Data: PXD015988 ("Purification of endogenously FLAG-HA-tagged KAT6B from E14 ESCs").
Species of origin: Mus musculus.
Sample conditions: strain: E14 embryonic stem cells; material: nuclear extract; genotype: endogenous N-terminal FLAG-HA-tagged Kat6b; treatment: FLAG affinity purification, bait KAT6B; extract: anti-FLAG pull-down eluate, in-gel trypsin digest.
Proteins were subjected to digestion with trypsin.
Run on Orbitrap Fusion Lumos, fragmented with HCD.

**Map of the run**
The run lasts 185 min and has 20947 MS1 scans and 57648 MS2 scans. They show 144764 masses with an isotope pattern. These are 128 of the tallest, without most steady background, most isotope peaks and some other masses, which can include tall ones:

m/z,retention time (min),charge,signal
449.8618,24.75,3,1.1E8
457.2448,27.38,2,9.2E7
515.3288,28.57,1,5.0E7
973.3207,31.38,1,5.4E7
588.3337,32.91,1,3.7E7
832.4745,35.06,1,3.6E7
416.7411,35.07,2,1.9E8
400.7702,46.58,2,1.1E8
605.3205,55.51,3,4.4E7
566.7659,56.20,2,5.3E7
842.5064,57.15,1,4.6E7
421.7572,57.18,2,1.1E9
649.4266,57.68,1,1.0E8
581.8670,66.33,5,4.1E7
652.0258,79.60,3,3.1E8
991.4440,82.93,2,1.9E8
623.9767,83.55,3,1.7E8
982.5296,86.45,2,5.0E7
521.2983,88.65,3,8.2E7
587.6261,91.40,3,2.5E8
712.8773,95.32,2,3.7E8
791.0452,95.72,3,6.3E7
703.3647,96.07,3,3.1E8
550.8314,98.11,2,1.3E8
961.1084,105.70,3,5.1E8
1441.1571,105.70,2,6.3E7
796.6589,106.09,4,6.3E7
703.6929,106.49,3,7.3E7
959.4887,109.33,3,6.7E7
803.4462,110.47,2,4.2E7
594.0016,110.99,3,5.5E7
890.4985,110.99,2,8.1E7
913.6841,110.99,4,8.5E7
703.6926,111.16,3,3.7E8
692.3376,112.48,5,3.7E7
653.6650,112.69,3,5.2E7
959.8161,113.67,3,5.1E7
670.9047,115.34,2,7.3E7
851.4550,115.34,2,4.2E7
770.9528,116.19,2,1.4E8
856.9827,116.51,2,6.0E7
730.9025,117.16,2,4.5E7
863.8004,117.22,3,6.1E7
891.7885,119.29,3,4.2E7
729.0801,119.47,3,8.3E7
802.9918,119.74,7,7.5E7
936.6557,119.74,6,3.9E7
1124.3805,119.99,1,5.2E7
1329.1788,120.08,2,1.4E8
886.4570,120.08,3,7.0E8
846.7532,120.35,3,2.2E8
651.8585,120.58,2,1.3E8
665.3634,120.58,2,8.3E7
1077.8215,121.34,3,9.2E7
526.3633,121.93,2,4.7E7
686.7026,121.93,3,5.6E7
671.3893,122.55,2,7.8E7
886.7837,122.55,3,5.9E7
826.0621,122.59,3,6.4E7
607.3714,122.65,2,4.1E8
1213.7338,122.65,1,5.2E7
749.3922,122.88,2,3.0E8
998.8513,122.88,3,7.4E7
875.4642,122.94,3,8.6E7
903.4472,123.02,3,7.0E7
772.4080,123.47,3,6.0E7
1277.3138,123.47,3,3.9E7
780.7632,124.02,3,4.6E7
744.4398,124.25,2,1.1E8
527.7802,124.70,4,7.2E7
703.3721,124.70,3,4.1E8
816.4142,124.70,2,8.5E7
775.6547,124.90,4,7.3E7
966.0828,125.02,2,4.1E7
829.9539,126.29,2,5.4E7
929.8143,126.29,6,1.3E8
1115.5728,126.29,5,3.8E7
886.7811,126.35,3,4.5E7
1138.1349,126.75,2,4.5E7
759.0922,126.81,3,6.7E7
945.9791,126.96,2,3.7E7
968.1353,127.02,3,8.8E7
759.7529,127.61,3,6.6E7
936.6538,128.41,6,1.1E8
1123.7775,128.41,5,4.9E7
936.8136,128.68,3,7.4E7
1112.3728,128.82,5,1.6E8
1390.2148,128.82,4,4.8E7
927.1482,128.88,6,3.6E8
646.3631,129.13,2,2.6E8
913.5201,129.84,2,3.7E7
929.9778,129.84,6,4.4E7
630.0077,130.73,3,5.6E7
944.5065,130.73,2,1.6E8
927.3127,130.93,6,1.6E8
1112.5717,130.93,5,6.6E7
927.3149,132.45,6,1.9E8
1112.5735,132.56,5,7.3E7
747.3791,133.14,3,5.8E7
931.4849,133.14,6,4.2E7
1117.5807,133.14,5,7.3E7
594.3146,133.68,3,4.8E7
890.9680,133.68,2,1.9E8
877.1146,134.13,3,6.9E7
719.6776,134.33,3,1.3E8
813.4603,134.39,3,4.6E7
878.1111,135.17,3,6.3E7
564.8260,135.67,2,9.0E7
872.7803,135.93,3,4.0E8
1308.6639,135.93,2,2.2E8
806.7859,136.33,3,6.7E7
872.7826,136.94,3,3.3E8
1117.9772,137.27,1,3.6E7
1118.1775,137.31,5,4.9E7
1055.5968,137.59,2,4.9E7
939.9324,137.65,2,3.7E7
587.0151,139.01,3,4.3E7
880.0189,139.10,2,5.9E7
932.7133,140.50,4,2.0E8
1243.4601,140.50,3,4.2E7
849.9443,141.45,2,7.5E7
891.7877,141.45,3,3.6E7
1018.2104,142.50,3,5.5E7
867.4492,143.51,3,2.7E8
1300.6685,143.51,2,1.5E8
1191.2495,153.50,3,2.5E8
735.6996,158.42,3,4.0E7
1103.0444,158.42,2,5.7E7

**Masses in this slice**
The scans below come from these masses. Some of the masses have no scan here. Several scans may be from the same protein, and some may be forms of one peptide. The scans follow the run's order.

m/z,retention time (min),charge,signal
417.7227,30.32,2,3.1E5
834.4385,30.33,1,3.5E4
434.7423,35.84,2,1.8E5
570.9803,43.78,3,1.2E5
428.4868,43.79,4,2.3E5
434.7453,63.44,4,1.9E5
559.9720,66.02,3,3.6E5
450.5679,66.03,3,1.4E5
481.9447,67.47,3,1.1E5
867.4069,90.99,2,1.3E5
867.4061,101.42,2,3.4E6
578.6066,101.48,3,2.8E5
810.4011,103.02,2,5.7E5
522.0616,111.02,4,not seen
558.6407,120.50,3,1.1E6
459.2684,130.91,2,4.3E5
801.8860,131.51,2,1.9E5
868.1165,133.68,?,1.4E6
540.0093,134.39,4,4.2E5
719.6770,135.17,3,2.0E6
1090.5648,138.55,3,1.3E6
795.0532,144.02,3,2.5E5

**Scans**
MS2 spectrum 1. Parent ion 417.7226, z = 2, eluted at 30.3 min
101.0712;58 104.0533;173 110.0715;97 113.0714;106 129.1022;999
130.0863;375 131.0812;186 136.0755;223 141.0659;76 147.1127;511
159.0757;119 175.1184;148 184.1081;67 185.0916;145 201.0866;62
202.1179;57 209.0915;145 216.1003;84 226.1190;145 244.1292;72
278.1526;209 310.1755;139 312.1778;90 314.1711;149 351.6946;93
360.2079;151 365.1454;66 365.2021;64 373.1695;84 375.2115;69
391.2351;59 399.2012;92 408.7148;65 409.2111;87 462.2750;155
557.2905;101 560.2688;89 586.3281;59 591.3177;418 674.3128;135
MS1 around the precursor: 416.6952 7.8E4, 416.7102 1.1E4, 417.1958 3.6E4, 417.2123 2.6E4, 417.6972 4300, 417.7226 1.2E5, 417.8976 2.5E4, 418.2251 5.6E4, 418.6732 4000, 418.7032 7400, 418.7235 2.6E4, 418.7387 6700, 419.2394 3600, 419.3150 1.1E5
Sequence: DKEALMK (firm)
From: Myb-binding protein 1A (Mybbp1a, Q7TPV4)
Fragment matches:
101.0712;58 [?] 104.0533;173 [imm. M] 110.0715;97 [?] 113.0714;106 [?] 129.1022;999 [y1-H2O]
130.0863;375 [y1-NH3] 131.0812;186 [?] 136.0755;223 [?] 141.0659;76 [?] 147.1127;511 [y1]
159.0757;119 [?] 175.1184;148 [?] 184.1081;67 [?] 185.0916;145 [?] 201.0866;62 [EA internal]
202.1179;57 [?] 209.0915;145 [?] 216.1003;84 [?] 226.1190;145 [b2-H2O] 244.1292;72 [b2]
278.1526;209 [y2] 310.1755;139 [?] 312.1778;90 [?] 314.1711;149 [EAL internal] 351.6946;93 [y6-NH3++]
360.2079;151 [y6++] 365.1454;66 [?] 365.2021;64 [?] 373.1695;84 [b3] 375.2115;69 [?]
391.2351;59 [y3] 399.2012;92 [?] 408.7148;65 [precursor-H2O++] 409.2111;87 [precursor-NH3++] 462.2750;155 [y4]
557.2905;101 [b5] 560.2688;89 [?] 586.3281;59 [?] 591.3177;418 [y5] 674.3128;135 [?]

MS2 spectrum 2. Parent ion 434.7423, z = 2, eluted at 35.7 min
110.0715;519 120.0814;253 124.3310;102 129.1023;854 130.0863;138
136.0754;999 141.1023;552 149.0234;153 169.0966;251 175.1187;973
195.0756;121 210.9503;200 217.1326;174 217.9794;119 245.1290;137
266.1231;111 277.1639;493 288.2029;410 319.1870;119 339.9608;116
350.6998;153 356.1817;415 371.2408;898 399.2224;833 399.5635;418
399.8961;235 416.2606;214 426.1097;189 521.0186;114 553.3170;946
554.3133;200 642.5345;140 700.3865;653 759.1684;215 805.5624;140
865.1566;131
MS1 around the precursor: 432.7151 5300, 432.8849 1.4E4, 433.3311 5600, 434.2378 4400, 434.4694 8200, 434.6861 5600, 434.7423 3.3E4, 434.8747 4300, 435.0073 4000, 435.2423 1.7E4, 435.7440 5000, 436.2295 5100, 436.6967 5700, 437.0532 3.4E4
Sequence: APFHQLR (firm)
From: SWI/SNF-related matrix-associated actin-dependent regulator of chromatin subfamily A member 5 (Smarca5, Q91ZW3) (or a close relative)
Fragment matches:
110.0715;519 [imm. H] 120.0814;253 [imm. F] 124.3310;102 [?] 129.1023;854 [?] 130.0863;138 [?]
136.0754;999 [?] 141.1023;552 [a2] 149.0234;153 [?] 169.0966;251 [b2] 175.1187;973 [y1]
195.0756;121 [?] 210.9503;200 [?] 217.1326;174 [PF-CO internal] 217.9794;119 [?] 245.1290;137 [PF internal]
266.1231;111 [HQ internal] 277.1639;493 [y4++] 288.2029;410 [y2] 319.1870;119 [?] 339.9608;116 [?]
350.6998;153 [y5++] 356.1817;415 [?] 371.2408;898 [?] 399.2224;833 [y6++] 399.5635;418 [?]
399.8961;235 [?] 416.2606;214 [y3] 426.1097;189 [?] 521.0186;114 [?] 553.3170;946 [y4]
554.3133;200 [?] 642.5345;140 [?] 700.3865;653 [y5] 759.1684;215 [?] 805.5624;140 [?]
865.1566;131 [?]

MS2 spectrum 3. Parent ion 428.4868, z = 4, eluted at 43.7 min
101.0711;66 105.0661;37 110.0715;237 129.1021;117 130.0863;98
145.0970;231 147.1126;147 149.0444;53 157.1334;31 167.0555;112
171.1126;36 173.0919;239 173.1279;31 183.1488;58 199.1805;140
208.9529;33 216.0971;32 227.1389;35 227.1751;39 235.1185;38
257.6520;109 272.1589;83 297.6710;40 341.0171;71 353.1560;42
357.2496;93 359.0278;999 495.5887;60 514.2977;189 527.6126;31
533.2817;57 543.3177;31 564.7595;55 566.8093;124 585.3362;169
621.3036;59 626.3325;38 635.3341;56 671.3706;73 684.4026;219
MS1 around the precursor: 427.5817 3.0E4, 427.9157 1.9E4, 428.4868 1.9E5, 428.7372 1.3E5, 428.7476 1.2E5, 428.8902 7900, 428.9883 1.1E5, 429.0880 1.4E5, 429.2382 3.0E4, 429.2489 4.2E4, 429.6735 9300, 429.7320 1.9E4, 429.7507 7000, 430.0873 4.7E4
Sequence: ILSQHPNHLQGQ[+0.9840]PIK (good); or ILSQHPNHLQ[+0.9840]GQPIK (speculative)
From: Myb-binding protein 1A (Mybbp1a, Q7TPV4)
Fragment matches for the leading candidate:
101.0711;66 [imm. Q] 105.0661;37 [?] 110.0715;237 [imm. H] 129.1021;117 [y1-H2O] 130.0863;98 [y1-NH3]
145.0970;231 [?] 147.1126;147 [y1] 149.0444;53 [?] 157.1334;31 [?] 167.0555;112 [?]
171.1126;36 [?] 173.0919;239 [?] 173.1279;31 [?] 183.1488;58 [?] 199.1805;140 [a2]
208.9529;33 [?] 216.0971;32 [?] 227.1389;35 [?] 227.1751;39 [b2] 235.1185;38 [?]
257.6520;109 [?] 272.1589;83 [y5++] 297.6710;40 [?] 341.0171;71 [?] 353.1560;42 [SQH internal]
357.2496;93 [y3] 359.0278;999 [?] 495.5887;60 [y13+++] 514.2977;189 [?] 527.6126;31 [?]
533.2817;57 [y14+++] 543.3177;31 [y5] 564.7595;55 [?] 566.8093;124 [y10++] 585.3362;169 [?]
621.3036;59 [?] 626.3325;38 [?] 635.3341;56 [y11++] 671.3706;73 [y6] 684.4026;219 [?]

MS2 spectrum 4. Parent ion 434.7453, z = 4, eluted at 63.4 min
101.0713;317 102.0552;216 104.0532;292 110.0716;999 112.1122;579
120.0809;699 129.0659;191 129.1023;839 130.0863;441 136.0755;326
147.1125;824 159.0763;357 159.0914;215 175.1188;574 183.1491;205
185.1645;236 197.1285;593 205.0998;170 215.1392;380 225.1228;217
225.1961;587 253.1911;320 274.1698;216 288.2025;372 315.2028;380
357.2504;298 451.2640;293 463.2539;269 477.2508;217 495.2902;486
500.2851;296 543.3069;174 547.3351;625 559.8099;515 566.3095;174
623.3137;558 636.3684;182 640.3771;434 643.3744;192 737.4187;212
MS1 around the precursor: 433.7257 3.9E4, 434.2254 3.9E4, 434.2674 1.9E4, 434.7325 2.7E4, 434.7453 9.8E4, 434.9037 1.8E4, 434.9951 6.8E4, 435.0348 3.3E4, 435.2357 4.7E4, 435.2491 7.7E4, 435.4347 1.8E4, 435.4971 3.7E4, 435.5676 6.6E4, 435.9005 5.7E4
Sequence: [+26.0157]-ILSQHPNHLQGQPIK (speculative)
From: Myb-binding protein 1A (Mybbp1a, Q7TPV4), if the peptide is right
Fragment matches:
101.0713;317 [imm. Q] 102.0552;216 [?] 104.0532;292 [?] 110.0716;999 [imm. H] 112.1122;579 [a1]
120.0809;699 [?] 129.0659;191 [?] 129.1023;839 [y1-H2O] 130.0863;441 [y1-NH3] 136.0755;326 [?]
147.1125;824 [y1] 159.0763;357 [?] 159.0914;215 [?] 175.1188;574 [?] 183.1491;205 [?]
185.1645;236 [?] 197.1285;593 [?] 205.0998;170 [?] 215.1392;380 [?] 225.1228;217 [?]
225.1961;587 [a2] 253.1911;320 [b2] 274.1698;216 [?] 288.2025;372 [?] 315.2028;380 [?]
357.2504;298 [y3] 451.2640;293 [?] 463.2539;269 [?] 477.2508;217 [b8++] 495.2902;486 [?]
500.2851;296 [?] 543.3069;174 [?] 547.3351;625 [?] 559.8099;515 [?] 566.3095;174 [?]
623.3137;558 [?] 636.3684;182 [?] 640.3771;434 [?] 643.3744;192 [?] 737.4187;212 [?]

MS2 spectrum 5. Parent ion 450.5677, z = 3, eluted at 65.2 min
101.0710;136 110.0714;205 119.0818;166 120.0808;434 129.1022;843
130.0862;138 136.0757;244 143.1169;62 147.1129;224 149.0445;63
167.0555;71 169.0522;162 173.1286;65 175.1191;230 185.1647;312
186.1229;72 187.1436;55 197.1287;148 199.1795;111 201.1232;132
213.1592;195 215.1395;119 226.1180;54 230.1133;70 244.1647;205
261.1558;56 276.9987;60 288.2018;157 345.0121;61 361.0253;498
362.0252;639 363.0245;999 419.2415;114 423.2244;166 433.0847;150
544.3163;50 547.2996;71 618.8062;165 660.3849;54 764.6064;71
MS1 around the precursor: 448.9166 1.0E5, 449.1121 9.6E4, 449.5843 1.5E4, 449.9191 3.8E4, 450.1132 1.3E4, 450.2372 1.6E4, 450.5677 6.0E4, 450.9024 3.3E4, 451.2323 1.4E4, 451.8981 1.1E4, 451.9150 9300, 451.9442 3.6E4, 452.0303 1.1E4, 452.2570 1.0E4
Sequence: IGKDEM[+15.9949]LQMIR (good)
From: SWI/SNF-related matrix-associated actin-dependent regulator of chromatin subfamily A member 5 (Smarca5, Q91ZW3)
Fragment matches:
101.0710;136 [imm. Q] 110.0714;205 [?] 119.0818;166 [?] 120.0808;434 [?] 129.1022;843 [?]
130.0862;138 [?] 136.0757;244 [?] 143.1169;62 [a2] 147.1129;224 [?] 149.0445;63 [?]
167.0555;71 [?] 169.0522;162 [?] 173.1286;65 [?] 175.1191;230 [y1] 185.1647;312 [?]
186.1229;72 [?] 187.1436;55 [?] 197.1287;148 [?] 199.1795;111 [?] 201.1232;132 [?]
213.1592;195 [?] 215.1395;119 [?] 226.1180;54 [?] 230.1133;70 [?] 244.1647;205 [?]
261.1558;56 [?] 276.9987;60 [?] 288.2018;157 [y2] 345.0121;61 [?] 361.0253;498 [?]
362.0252;639 [?] 363.0245;999 [?] 419.2415;114 [y3] 423.2244;166 [?] 433.0847;150 [?]
544.3163;50 [?] 547.2996;71 [y4] 618.8062;165 [y10++] 660.3849;54 [y5] 764.6064;71 [?]

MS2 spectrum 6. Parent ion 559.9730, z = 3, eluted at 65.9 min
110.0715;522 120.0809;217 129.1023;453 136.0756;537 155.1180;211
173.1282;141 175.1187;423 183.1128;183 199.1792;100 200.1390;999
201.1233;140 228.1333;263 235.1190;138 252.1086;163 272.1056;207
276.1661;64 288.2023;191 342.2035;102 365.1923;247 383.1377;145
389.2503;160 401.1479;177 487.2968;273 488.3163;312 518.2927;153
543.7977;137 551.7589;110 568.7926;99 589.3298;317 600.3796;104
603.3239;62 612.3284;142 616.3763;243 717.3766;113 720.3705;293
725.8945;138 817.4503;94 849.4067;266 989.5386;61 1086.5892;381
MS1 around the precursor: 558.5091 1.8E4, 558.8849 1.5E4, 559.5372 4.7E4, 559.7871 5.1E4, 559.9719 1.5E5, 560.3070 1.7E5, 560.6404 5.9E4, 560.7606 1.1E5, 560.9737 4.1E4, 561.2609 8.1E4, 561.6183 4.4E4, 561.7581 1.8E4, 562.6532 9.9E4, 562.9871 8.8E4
Sequence: NLLNHPTANSGASILR (firm)
From: Folylpolyglutamate synthase, mitochondrial (Fpgs, P48760)
Fragment matches:
110.0715;522 [imm. H] 120.0809;217 [?] 129.1023;453 [?] 136.0756;537 [?] 155.1180;211 [?]
173.1282;141 [SI-CO internal] 175.1187;423 [y1] 183.1128;183 [SI-H2O internal] 199.1792;100 [?] 200.1390;999 [a2]
201.1233;140 [SI internal] 228.1333;263 [b2] 235.1190;138 [HP internal] 252.1086;163 [NH internal] 272.1056;207 [?]
276.1661;64 [?] 288.2023;191 [y2] 342.2035;102 [?] 365.1923;247 [LNH internal] 383.1377;145 [?]
389.2503;160 [?] 401.1479;177 [?] 487.2968;273 [?] 488.3163;312 [y4] 518.2927;153 [?]
543.7977;137 [y11++] 551.7589;110 [?] 568.7926;99 [?] 589.3298;317 [?] 600.3796;104 [?]
603.3239;62 [y12-H2O++] 612.3284;142 [y12++] 616.3763;243 [y6] 717.3766;113 [y14-NH3++] 720.3705;293 [?]
725.8945;138 [y14++] 817.4503;94 [y8] 849.4067;266 [?] 989.5386;61 [y10] 1086.5892;381 [y11]

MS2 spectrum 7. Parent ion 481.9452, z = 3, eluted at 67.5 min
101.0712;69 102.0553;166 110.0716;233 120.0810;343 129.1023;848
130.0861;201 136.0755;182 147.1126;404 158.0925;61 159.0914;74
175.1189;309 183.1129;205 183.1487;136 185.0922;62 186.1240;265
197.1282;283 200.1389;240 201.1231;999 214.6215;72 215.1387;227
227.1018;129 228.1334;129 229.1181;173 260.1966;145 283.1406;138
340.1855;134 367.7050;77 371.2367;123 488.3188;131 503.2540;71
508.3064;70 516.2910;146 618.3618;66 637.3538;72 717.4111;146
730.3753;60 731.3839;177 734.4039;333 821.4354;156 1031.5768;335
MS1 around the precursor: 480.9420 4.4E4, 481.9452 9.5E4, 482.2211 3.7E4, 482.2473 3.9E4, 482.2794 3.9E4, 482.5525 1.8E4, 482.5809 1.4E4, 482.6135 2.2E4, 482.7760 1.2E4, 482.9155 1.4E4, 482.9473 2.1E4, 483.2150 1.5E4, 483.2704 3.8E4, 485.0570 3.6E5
Sequence: INGKPISPELFTK (firm)
From: Folylpolyglutamate synthase, mitochondrial (Fpgs, P48760)
Fragment matches:
101.0712;69 [?] 102.0553;166 [imm. E] 110.0716;233 [?] 120.0810;343 [imm. F] 129.1023;848 [y1-H2O]
130.0861;201 [y1-NH3] 136.0755;182 [?] 147.1126;404 [y1] 158.0925;61 [?] 159.0914;74 [?]
175.1189;309 [?] 183.1129;205 [?] 183.1487;136 [?] 185.0922;62 [?] 186.1240;265 [?]
197.1282;283 [?] 200.1389;240 [a2] 201.1231;999 [?] 214.6215;72 [?] 215.1387;227 [?]
227.1018;129 [?] 228.1334;129 [b2] 229.1181;173 [?] 260.1966;145 [?] 283.1406;138 [?]
340.1855;134 [PEL internal] 367.7050;77 [y6++] 371.2367;123 [?] 488.3188;131 [?] 503.2540;71 [?]
508.3064;70 [y4] 516.2910;146 [y9++] 618.3618;66 [?] 637.3538;72 [y5] 717.4111;146 [?]
730.3753;60 [?] 731.3839;177 [?] 734.4039;333 [y6] 821.4354;156 [y7] 1031.5768;335 [y9]

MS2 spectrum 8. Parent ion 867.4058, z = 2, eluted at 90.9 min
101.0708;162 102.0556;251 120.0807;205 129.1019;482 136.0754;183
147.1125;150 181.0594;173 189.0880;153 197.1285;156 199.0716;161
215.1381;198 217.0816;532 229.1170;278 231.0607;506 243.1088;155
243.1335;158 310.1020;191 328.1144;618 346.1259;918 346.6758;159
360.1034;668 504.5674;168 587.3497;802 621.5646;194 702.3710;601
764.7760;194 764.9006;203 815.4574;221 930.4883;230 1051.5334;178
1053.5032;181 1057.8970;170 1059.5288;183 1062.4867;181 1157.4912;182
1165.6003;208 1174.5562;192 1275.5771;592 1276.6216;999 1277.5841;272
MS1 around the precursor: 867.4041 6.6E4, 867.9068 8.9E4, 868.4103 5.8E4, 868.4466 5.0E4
Sequence: ESEITDEDIDGILER (firm)
From: SWI/SNF-related matrix-associated actin-dependent regulator of chromatin subfamily A member 5 (Smarca5, Q91ZW3)
Fragment matches:
101.0708;162 [?] 102.0556;251 [a1] 120.0807;205 [?] 129.1019;482 [?] 136.0754;183 [?]
147.1125;150 [?] 181.0594;173 [?] 189.0880;153 [a2] 197.1285;156 [?] 199.0716;161 [b2-H2O]
215.1381;198 [?] 217.0816;532 [b2] 229.1170;278 [?] 231.0607;506 [?] 243.1088;155 [?]
243.1335;158 [?] 310.1020;191 [?] 328.1144;618 [b3-H2O] 346.1259;918 [b3] 346.6758;159 [?]
360.1034;668 [DED internal] 504.5674;168 [?] 587.3497;802 [y5] 621.5646;194 [?] 702.3710;601 [y6]
764.7760;194 [?] 764.9006;203 [?] 815.4574;221 [y7] 930.4883;230 [y8] 1051.5334;178 [?]
1053.5032;181 [?] 1057.8970;170 [?] 1059.5288;183 [y9] 1062.4867;181 [?] 1157.4912;182 [?]
1165.6003;208 [?] 1174.5562;192 [y10] 1275.5771;592 [?] 1276.6216;999 [?] 1277.5841;272 [?]

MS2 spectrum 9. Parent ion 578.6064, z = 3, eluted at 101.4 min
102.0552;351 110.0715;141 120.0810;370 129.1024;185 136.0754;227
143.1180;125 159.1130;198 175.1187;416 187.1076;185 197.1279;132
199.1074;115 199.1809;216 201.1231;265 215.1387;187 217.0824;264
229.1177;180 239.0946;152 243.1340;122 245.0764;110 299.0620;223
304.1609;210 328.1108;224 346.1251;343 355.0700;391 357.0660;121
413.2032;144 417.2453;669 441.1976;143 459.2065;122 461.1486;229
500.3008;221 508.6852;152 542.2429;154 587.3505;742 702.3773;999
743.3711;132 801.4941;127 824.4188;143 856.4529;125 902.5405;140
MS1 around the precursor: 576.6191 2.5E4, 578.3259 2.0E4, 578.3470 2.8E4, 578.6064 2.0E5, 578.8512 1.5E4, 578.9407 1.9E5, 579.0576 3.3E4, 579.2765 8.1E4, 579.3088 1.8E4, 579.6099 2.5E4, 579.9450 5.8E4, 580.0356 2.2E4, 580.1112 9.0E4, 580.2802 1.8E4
Same neutral mass as scan 8, at another charge, but 11 min later. The peaks in common include scan 8's b2, b3, y5 and y6.
Sequence: ESEITDEDIDGILER (firm)
From: SWI/SNF-related matrix-associated actin-dependent regulator of chromatin subfamily A member 5 (Smarca5, Q91ZW3)
Fragment matches:
102.0552;351 [a1] 110.0715;141 [?] 120.0810;370 [?] 129.1024;185 [?] 136.0754;227 [?]
143.1180;125 [?] 159.1130;198 [?] 175.1187;416 [y1] 187.1076;185 [?] 197.1279;132 [IT-H2O internal]
199.1074;115 [?] 199.1809;216 [?] 201.1231;265 [DI-CO internal] 215.1387;187 [IT internal] 217.0824;264 [b2]
229.1177;180 [DI internal] 239.0946;152 [?] 243.1340;122 [EI internal] 245.0764;110 [DE internal] 299.0620;223 [?]
304.1609;210 [y2] 328.1108;224 [b3-H2O] 346.1251;343 [b3] 355.0700;391 [?] 357.0660;121 [?]
413.2032;144 [?] 417.2453;669 [y3] 441.1976;143 [b4-H2O] 459.2065;122 [b4] 461.1486;229 [TDED internal]
500.3008;221 [?] 508.6852;152 [?] 542.2429;154 [b5-H2O] 587.3505;742 [y5] 702.3773;999 [y6]
743.3711;132 [?] 801.4941;127 [?] 824.4188;143 [?] 856.4529;125 [?] 902.5405;140 [?]

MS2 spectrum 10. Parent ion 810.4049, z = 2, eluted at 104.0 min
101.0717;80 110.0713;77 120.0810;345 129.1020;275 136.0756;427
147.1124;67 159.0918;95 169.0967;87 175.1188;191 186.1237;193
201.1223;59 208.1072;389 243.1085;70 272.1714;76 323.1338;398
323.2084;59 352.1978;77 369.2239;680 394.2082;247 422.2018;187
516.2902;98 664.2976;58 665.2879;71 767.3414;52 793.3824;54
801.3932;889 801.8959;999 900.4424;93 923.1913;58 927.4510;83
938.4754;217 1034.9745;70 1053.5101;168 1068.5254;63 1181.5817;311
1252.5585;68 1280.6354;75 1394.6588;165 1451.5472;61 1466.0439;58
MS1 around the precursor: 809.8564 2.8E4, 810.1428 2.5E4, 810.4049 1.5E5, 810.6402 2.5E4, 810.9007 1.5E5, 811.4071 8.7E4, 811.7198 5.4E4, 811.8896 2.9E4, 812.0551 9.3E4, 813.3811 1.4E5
Sequence: QPNVQDFQFFPPR (good)
From: SWI/SNF-related matrix-associated actin-dependent regulator of chromatin subfamily A member 5 (Smarca5, Q91ZW3) (or a close relative)
Fragment matches:
101.0717;80 [a1] 110.0713;77 [?] 120.0810;345 [imm. F] 129.1020;275 [?] 136.0756;427 [?]
147.1124;67 [?] 159.0918;95 [?] 169.0967;87 [?] 175.1188;191 [y1] 186.1237;193 [?]
201.1223;59 [?] 208.1072;389 [b2-H2O] 243.1085;70 [?] 272.1714;76 [y2] 323.1338;398 [b3-NH3]
323.2084;59 [?] 352.1978;77 [y3-NH3] 369.2239;680 [y3] 394.2082;247 [?] 422.2018;187 [b4-NH3]
516.2902;98 [y4] 664.2976;58 [b6-H2O] 665.2879;71 [b6-NH3] 767.3414;52 [?] 793.3824;54 [?]
801.3932;889 [precursor-H2O++] 801.8959;999 [precursor-NH3++] 900.4424;93 [?] 923.1913;58 [?] 927.4510;83 [?]
938.4754;217 [y7] 1034.9745;70 [?] 1053.5101;168 [y8] 1068.5254;63 [?] 1181.5817;311 [y9]
1252.5585;68 [?] 1280.6354;75 [y10] 1394.6588;165 [y11] 1451.5472;61 [?] 1466.0439;58 [?]

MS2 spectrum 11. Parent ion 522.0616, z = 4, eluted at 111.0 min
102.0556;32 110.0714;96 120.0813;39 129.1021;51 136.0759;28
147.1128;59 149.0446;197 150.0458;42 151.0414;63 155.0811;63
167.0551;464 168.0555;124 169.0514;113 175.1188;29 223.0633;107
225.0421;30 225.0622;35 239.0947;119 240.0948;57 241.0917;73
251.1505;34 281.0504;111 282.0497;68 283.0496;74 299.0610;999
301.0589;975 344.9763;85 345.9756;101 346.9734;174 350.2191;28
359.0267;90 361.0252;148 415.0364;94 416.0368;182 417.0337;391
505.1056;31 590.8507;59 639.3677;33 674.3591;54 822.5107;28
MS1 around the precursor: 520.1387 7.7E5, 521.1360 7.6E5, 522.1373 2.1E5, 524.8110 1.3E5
Sequence: unknown

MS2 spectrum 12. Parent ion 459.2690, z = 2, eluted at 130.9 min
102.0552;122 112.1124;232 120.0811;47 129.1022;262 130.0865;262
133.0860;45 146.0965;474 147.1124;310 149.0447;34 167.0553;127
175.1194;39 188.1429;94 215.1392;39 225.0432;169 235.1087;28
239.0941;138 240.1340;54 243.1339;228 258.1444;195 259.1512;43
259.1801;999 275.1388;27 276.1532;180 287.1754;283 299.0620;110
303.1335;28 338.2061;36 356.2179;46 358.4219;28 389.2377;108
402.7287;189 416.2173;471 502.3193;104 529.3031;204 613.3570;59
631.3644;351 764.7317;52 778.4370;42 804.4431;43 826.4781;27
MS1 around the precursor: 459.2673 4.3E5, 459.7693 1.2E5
Sequence: [+26.0157]-LFELLEK (fair); or [+26.0157]-IFEILEK (speculative)
From: SWI/SNF-related matrix-associated actin-dependent regulator of chromatin subfamily A member 5 (Smarca5, Q91ZW3) (or a close relative)
Fragment matches for the leading candidate:
102.0552;122 [imm. E] 112.1124;232 [a1] 120.0811;47 [imm. F] 129.1022;262 [y1-H2O] 130.0865;262 [y1-NH3]
133.0860;45 [?] 146.0965;474 [?] 147.1124;310 [y1] 149.0447;34 [?] 167.0553;127 [?]
175.1194;39 [?] 188.1429;94 [?] 215.1392;39 [EL-CO internal] 225.0432;169 [?] 235.1087;28 [?]
239.0941;138 [?] 240.1340;54 [?] 243.1339;228 [EL internal] 258.1444;195 [y2-H2O] 259.1512;43 [?]
259.1801;999 [a2] 275.1388;27 [?] 276.1532;180 [y2] 287.1754;283 [b2] 299.0620;110 [?]
303.1335;28 [?] 338.2061;36 [ELL-H2O internal] 356.2179;46 [ELL internal] 358.4219;28 [?] 389.2377;108 [y3]
402.7287;189 [?] 416.2173;471 [b3] 502.3193;104 [y4] 529.3031;204 [b4] 613.3570;59 [y5-H2O]
631.3644;351 [y5] 764.7317;52 [?] 778.4370;42 [y6] 804.4431;43 [?] 826.4781;27 [?]

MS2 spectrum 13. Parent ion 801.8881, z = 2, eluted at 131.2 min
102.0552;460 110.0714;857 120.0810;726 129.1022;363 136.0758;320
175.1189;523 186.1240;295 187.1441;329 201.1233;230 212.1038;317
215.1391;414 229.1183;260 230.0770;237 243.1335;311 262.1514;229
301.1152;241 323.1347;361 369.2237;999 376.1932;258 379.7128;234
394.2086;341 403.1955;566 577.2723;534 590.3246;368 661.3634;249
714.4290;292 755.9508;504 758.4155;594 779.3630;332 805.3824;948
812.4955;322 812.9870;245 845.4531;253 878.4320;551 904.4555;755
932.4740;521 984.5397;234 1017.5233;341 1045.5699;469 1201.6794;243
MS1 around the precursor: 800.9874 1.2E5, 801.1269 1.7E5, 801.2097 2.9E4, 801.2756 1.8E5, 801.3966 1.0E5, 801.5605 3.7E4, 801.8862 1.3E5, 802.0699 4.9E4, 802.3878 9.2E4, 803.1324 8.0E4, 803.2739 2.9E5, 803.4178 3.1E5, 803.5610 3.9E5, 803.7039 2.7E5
Sequence: [-17.0265]-QPNVQDFQFFPPR (good)
From: SWI/SNF-related matrix-associated actin-dependent regulator of chromatin subfamily A member 5 (Smarca5, Q91ZW3) (or a close relative)
Fragment matches:
102.0552;460 [?] 110.0714;857 [?] 120.0810;726 [imm. F] 129.1022;363 [?] 136.0758;320 [?]
175.1189;523 [y1] 186.1240;295 [?] 187.1441;329 [?] 201.1233;230 [?] 212.1038;317 [?]
215.1391;414 [?] 229.1183;260 [?] 230.0770;237 [?] 243.1335;311 [?] 262.1514;229 [?]
301.1152;241 [?] 323.1347;361 [b3] 369.2237;999 [y3] 376.1932;258 [?] 379.7128;234 [?]
394.2086;341 [?] 403.1955;566 [?] 577.2723;534 [?] 590.3246;368 [?] 661.3634;249 [?]
714.4290;292 [?] 755.9508;504 [?] 758.4155;594 [?] 779.3630;332 [?] 805.3824;948 [?]
812.4955;322 [?] 812.9870;245 [?] 845.4531;253 [?] 878.4320;551 [?] 904.4555;755 [?]
932.4740;521 [?] 984.5397;234 [?] 1017.5233;341 [?] 1045.5699;469 [?] 1201.6794;243 [?]

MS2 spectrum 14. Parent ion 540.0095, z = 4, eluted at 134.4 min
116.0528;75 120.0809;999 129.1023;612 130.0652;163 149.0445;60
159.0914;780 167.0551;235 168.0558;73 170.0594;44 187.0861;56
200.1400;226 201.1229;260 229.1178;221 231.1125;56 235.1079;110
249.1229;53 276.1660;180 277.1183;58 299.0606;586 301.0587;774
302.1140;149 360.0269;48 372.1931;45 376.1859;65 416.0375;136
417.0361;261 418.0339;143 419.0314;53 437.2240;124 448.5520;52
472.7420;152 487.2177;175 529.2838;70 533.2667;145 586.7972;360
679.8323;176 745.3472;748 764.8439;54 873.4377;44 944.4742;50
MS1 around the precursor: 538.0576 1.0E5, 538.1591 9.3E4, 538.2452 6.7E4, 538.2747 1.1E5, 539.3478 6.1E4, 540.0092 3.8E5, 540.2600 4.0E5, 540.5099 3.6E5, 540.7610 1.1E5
Sequence: EFLDFFWDIAKPDQETR (firm)
From: Myb-binding protein 1A (Mybbp1a, Q7TPV4)
Fragment matches:
116.0528;75 [?] 120.0809;999 [imm. F] 129.1023;612 [?] 130.0652;163 [?] 149.0445;60 [?]
159.0914;780 [imm. W] 167.0551;235 [?] 168.0558;73 [?] 170.0594;44 [?] 187.0861;56 [?]
200.1400;226 [AK internal] 201.1229;260 [LD-CO internal] 229.1178;221 [LD internal] 231.1125;56 [?] 235.1079;110 [?]
249.1229;53 [a2] 276.1660;180 [y2] 277.1183;58 [b2] 299.0606;586 [?] 301.0587;774 [?]
302.1140;149 [WD internal] 360.0269;48 [?] 372.1931;45 [b3-H2O] 376.1859;65 [FLD internal] 416.0375;136 [?]
417.0361;261 [?] 418.0339;143 [?] 419.0314;53 [?] 437.2240;124 [y7++] 448.5520;52 [?]
472.7420;152 [y8++] 487.2177;175 [b4-H2O] 529.2838;70 [y9++] 533.2667;145 [y4] 586.7972;360 [y10++]
679.8323;176 [y11++] 745.3472;748 [y6] 764.8439;54 [?] 873.4377;44 [y7] 944.4742;50 [y8]

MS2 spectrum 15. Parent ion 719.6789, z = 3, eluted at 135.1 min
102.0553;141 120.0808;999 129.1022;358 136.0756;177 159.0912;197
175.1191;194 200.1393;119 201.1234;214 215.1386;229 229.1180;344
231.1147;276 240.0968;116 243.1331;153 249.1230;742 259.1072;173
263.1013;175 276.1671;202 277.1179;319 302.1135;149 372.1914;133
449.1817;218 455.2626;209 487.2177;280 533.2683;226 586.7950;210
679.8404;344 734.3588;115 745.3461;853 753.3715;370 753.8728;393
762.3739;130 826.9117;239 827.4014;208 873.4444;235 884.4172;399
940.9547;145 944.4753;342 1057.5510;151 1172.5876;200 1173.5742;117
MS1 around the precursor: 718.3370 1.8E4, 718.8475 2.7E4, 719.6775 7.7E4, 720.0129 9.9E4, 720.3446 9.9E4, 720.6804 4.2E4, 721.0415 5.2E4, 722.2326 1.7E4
Same neutral mass as scan 14, at another charge. The peaks in common include scan 14's b2, y2, y4, y6, y7, y8, y10++ and y11++.
Sequence: EFLDFFWDIAKPDQETR (firm)
From: Myb-binding protein 1A (Mybbp1a, Q7TPV4)
Fragment matches:
102.0553;141 [a1] 120.0808;999 [imm. F] 129.1022;358 [?] 136.0756;177 [?] 159.0912;197 [imm. W]
175.1191;194 [y1] 200.1393;119 [AK internal] 201.1234;214 [LD-CO internal] 215.1386;229 [?] 229.1180;344 [LD internal]
231.1147;276 [?] 240.0968;116 [?] 243.1331;153 [?] 249.1230;742 [a2] 259.1072;173 [b2-H2O]
263.1013;175 [DF internal] 276.1671;202 [y2] 277.1179;319 [b2] 302.1135;149 [WD internal] 372.1914;133 [b3-H2O]
449.1817;218 [FWD internal] 455.2626;209 [?] 487.2177;280 [b4-H2O] 533.2683;226 [y4] 586.7950;210 [y10++]
679.8404;344 [y11++] 734.3588;115 [?] 745.3461;853 [y6] 753.3715;370 [y12++] 753.8728;393 [y12++ M+1]
762.3739;130 [?] 826.9117;239 [y13++] 827.4014;208 [?] 873.4444;235 [y7] 884.4172;399 [y14++]
940.9547;145 [y15++] 944.4753;342 [y8] 1057.5510;151 [y9] 1172.5876;200 [y10] 1173.5742;117 [?]

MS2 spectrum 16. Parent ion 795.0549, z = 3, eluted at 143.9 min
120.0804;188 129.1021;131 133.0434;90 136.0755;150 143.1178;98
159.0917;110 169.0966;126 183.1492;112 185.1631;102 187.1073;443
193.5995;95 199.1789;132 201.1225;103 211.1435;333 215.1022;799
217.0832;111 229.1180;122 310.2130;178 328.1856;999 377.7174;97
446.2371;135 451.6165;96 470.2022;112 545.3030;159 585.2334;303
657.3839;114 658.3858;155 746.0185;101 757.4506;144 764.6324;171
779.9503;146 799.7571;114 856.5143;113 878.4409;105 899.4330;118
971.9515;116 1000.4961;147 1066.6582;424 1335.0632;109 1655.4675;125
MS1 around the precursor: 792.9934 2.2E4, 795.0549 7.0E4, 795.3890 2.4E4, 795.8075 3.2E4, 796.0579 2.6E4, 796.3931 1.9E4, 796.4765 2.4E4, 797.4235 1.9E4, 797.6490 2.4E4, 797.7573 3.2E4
Sequence: DVLLPGEWDVC[+57.0215]VTSYEM[+15.9949]LIK (tentative)
From: SWI/SNF-related matrix-associated actin-dependent regulator of chromatin subfamily A member 5 (Smarca5, Q91ZW3), if the peptide is right
Fragment matches:
120.0804;188 [?] 129.1021;131 [y1-H2O] 133.0434;90 [imm. C(cam)] 136.0755;150 [imm. Y] 143.1178;98 [?]
159.0917;110 [imm. W] 169.0966;126 [?] 183.1492;112 [?] 185.1631;102 [?] 187.1073;443 [a2]
193.5995;95 [?] 199.1789;132 [?] 201.1225;103 [?] 211.1435;333 [?] 215.1022;799 [b2]
217.0832;111 [?] 229.1180;122 [?] 310.2130;178 [?] 328.1856;999 [b3] 377.7174;97 [?]
446.2371;135 [?] 451.6165;96 [?] 470.2022;112 [PGEW internal] 545.3030;159 [?] 585.2334;303 [PGEWD internal]
657.3839;114 [?] 658.3858;155 [?] 746.0185;101 [?] 757.4506;144 [?] 764.6324;171 [?]
779.9503;146 [?] 799.7571;114 [?] 856.5143;113 [?] 878.4409;105 [?] 899.4330;118 [?]
971.9515;116 [y16++] 1000.4961;147 [y8] 1066.6582;424 [?] 1335.0632;109 [?] 1655.4675;125 [?]

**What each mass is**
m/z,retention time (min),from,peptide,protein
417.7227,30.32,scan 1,DKEALMK,Mybbp1a
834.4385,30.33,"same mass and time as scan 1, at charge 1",DKEALMK,Mybbp1a
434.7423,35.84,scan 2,APFHQLR,Smarca5 (or a close relative)
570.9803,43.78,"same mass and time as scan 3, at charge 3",ILSQHPNHLQGQ[+0.9840]PIK (site uncertain),Mybbp1a
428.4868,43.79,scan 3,ILSQHPNHLQGQ[+0.9840]PIK (site uncertain),Mybbp1a
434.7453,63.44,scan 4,[+26.0157]-ILSQHPNHLQGQPIK (only a guess),"Mybbp1a, if the peptide is right"
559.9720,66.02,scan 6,NLLNHPTANSGASILR,Fpgs
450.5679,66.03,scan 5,IGKDEM[+15.9949]LQMIR,Smarca5
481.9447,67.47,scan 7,INGKPISPELFTK,Fpgs
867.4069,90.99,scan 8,ESEITDEDIDGILER,Smarca5
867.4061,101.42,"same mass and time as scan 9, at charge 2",ESEITDEDIDGILER,Smarca5
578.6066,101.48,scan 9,ESEITDEDIDGILER,Smarca5
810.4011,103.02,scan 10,QPNVQDFQFFPPR,Smarca5 (or a close relative)
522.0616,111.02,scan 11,unknown,-
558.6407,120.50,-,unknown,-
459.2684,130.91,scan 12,[+26.0157]-LFELLEK (I or L uncertain),Smarca5 (or a close relative)
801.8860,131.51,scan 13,[-17.0265]-QPNVQDFQFFPPR,Smarca5 (or a close relative)
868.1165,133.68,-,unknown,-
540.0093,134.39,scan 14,EFLDFFWDIAKPDQETR,Mybbp1a
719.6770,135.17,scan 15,EFLDFFWDIAKPDQETR,Mybbp1a
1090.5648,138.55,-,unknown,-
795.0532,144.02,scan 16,DVLLPGEWDVC[+57.0215]VTSYEM[+15.9949]LIK (uncertain),"Smarca5, if the peptide is right"

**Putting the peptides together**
- Scans 1, 3, 14 and 15: 3 peptides of Myb-binding protein 1A (Mybbp1a, Q7TPV4). These scans cover residues 32-48, 150-156 and 163-177 of its 1344 residues. Scan 4 may belong here too.
- Scans 2, 5, 8, 9, 10, 12 and 13: 5 peptides of SWI/SNF-related matrix-associated actin-dependent regulator of chromatin subfamily A member 5 (Smarca5, Q91ZW3). These scans cover residues 644-654, 665-679, 767-786 and 929-935 of its 1051 residues. 3 of the peptides could also come from a close relative. Scan 16 may belong here too.
- Scans 6 and 7: 2 peptides of Folylpolyglutamate synthase, mitochondrial (Fpgs, P48760). These scans cover residues 142-154 and 543-558 of its 587 residues.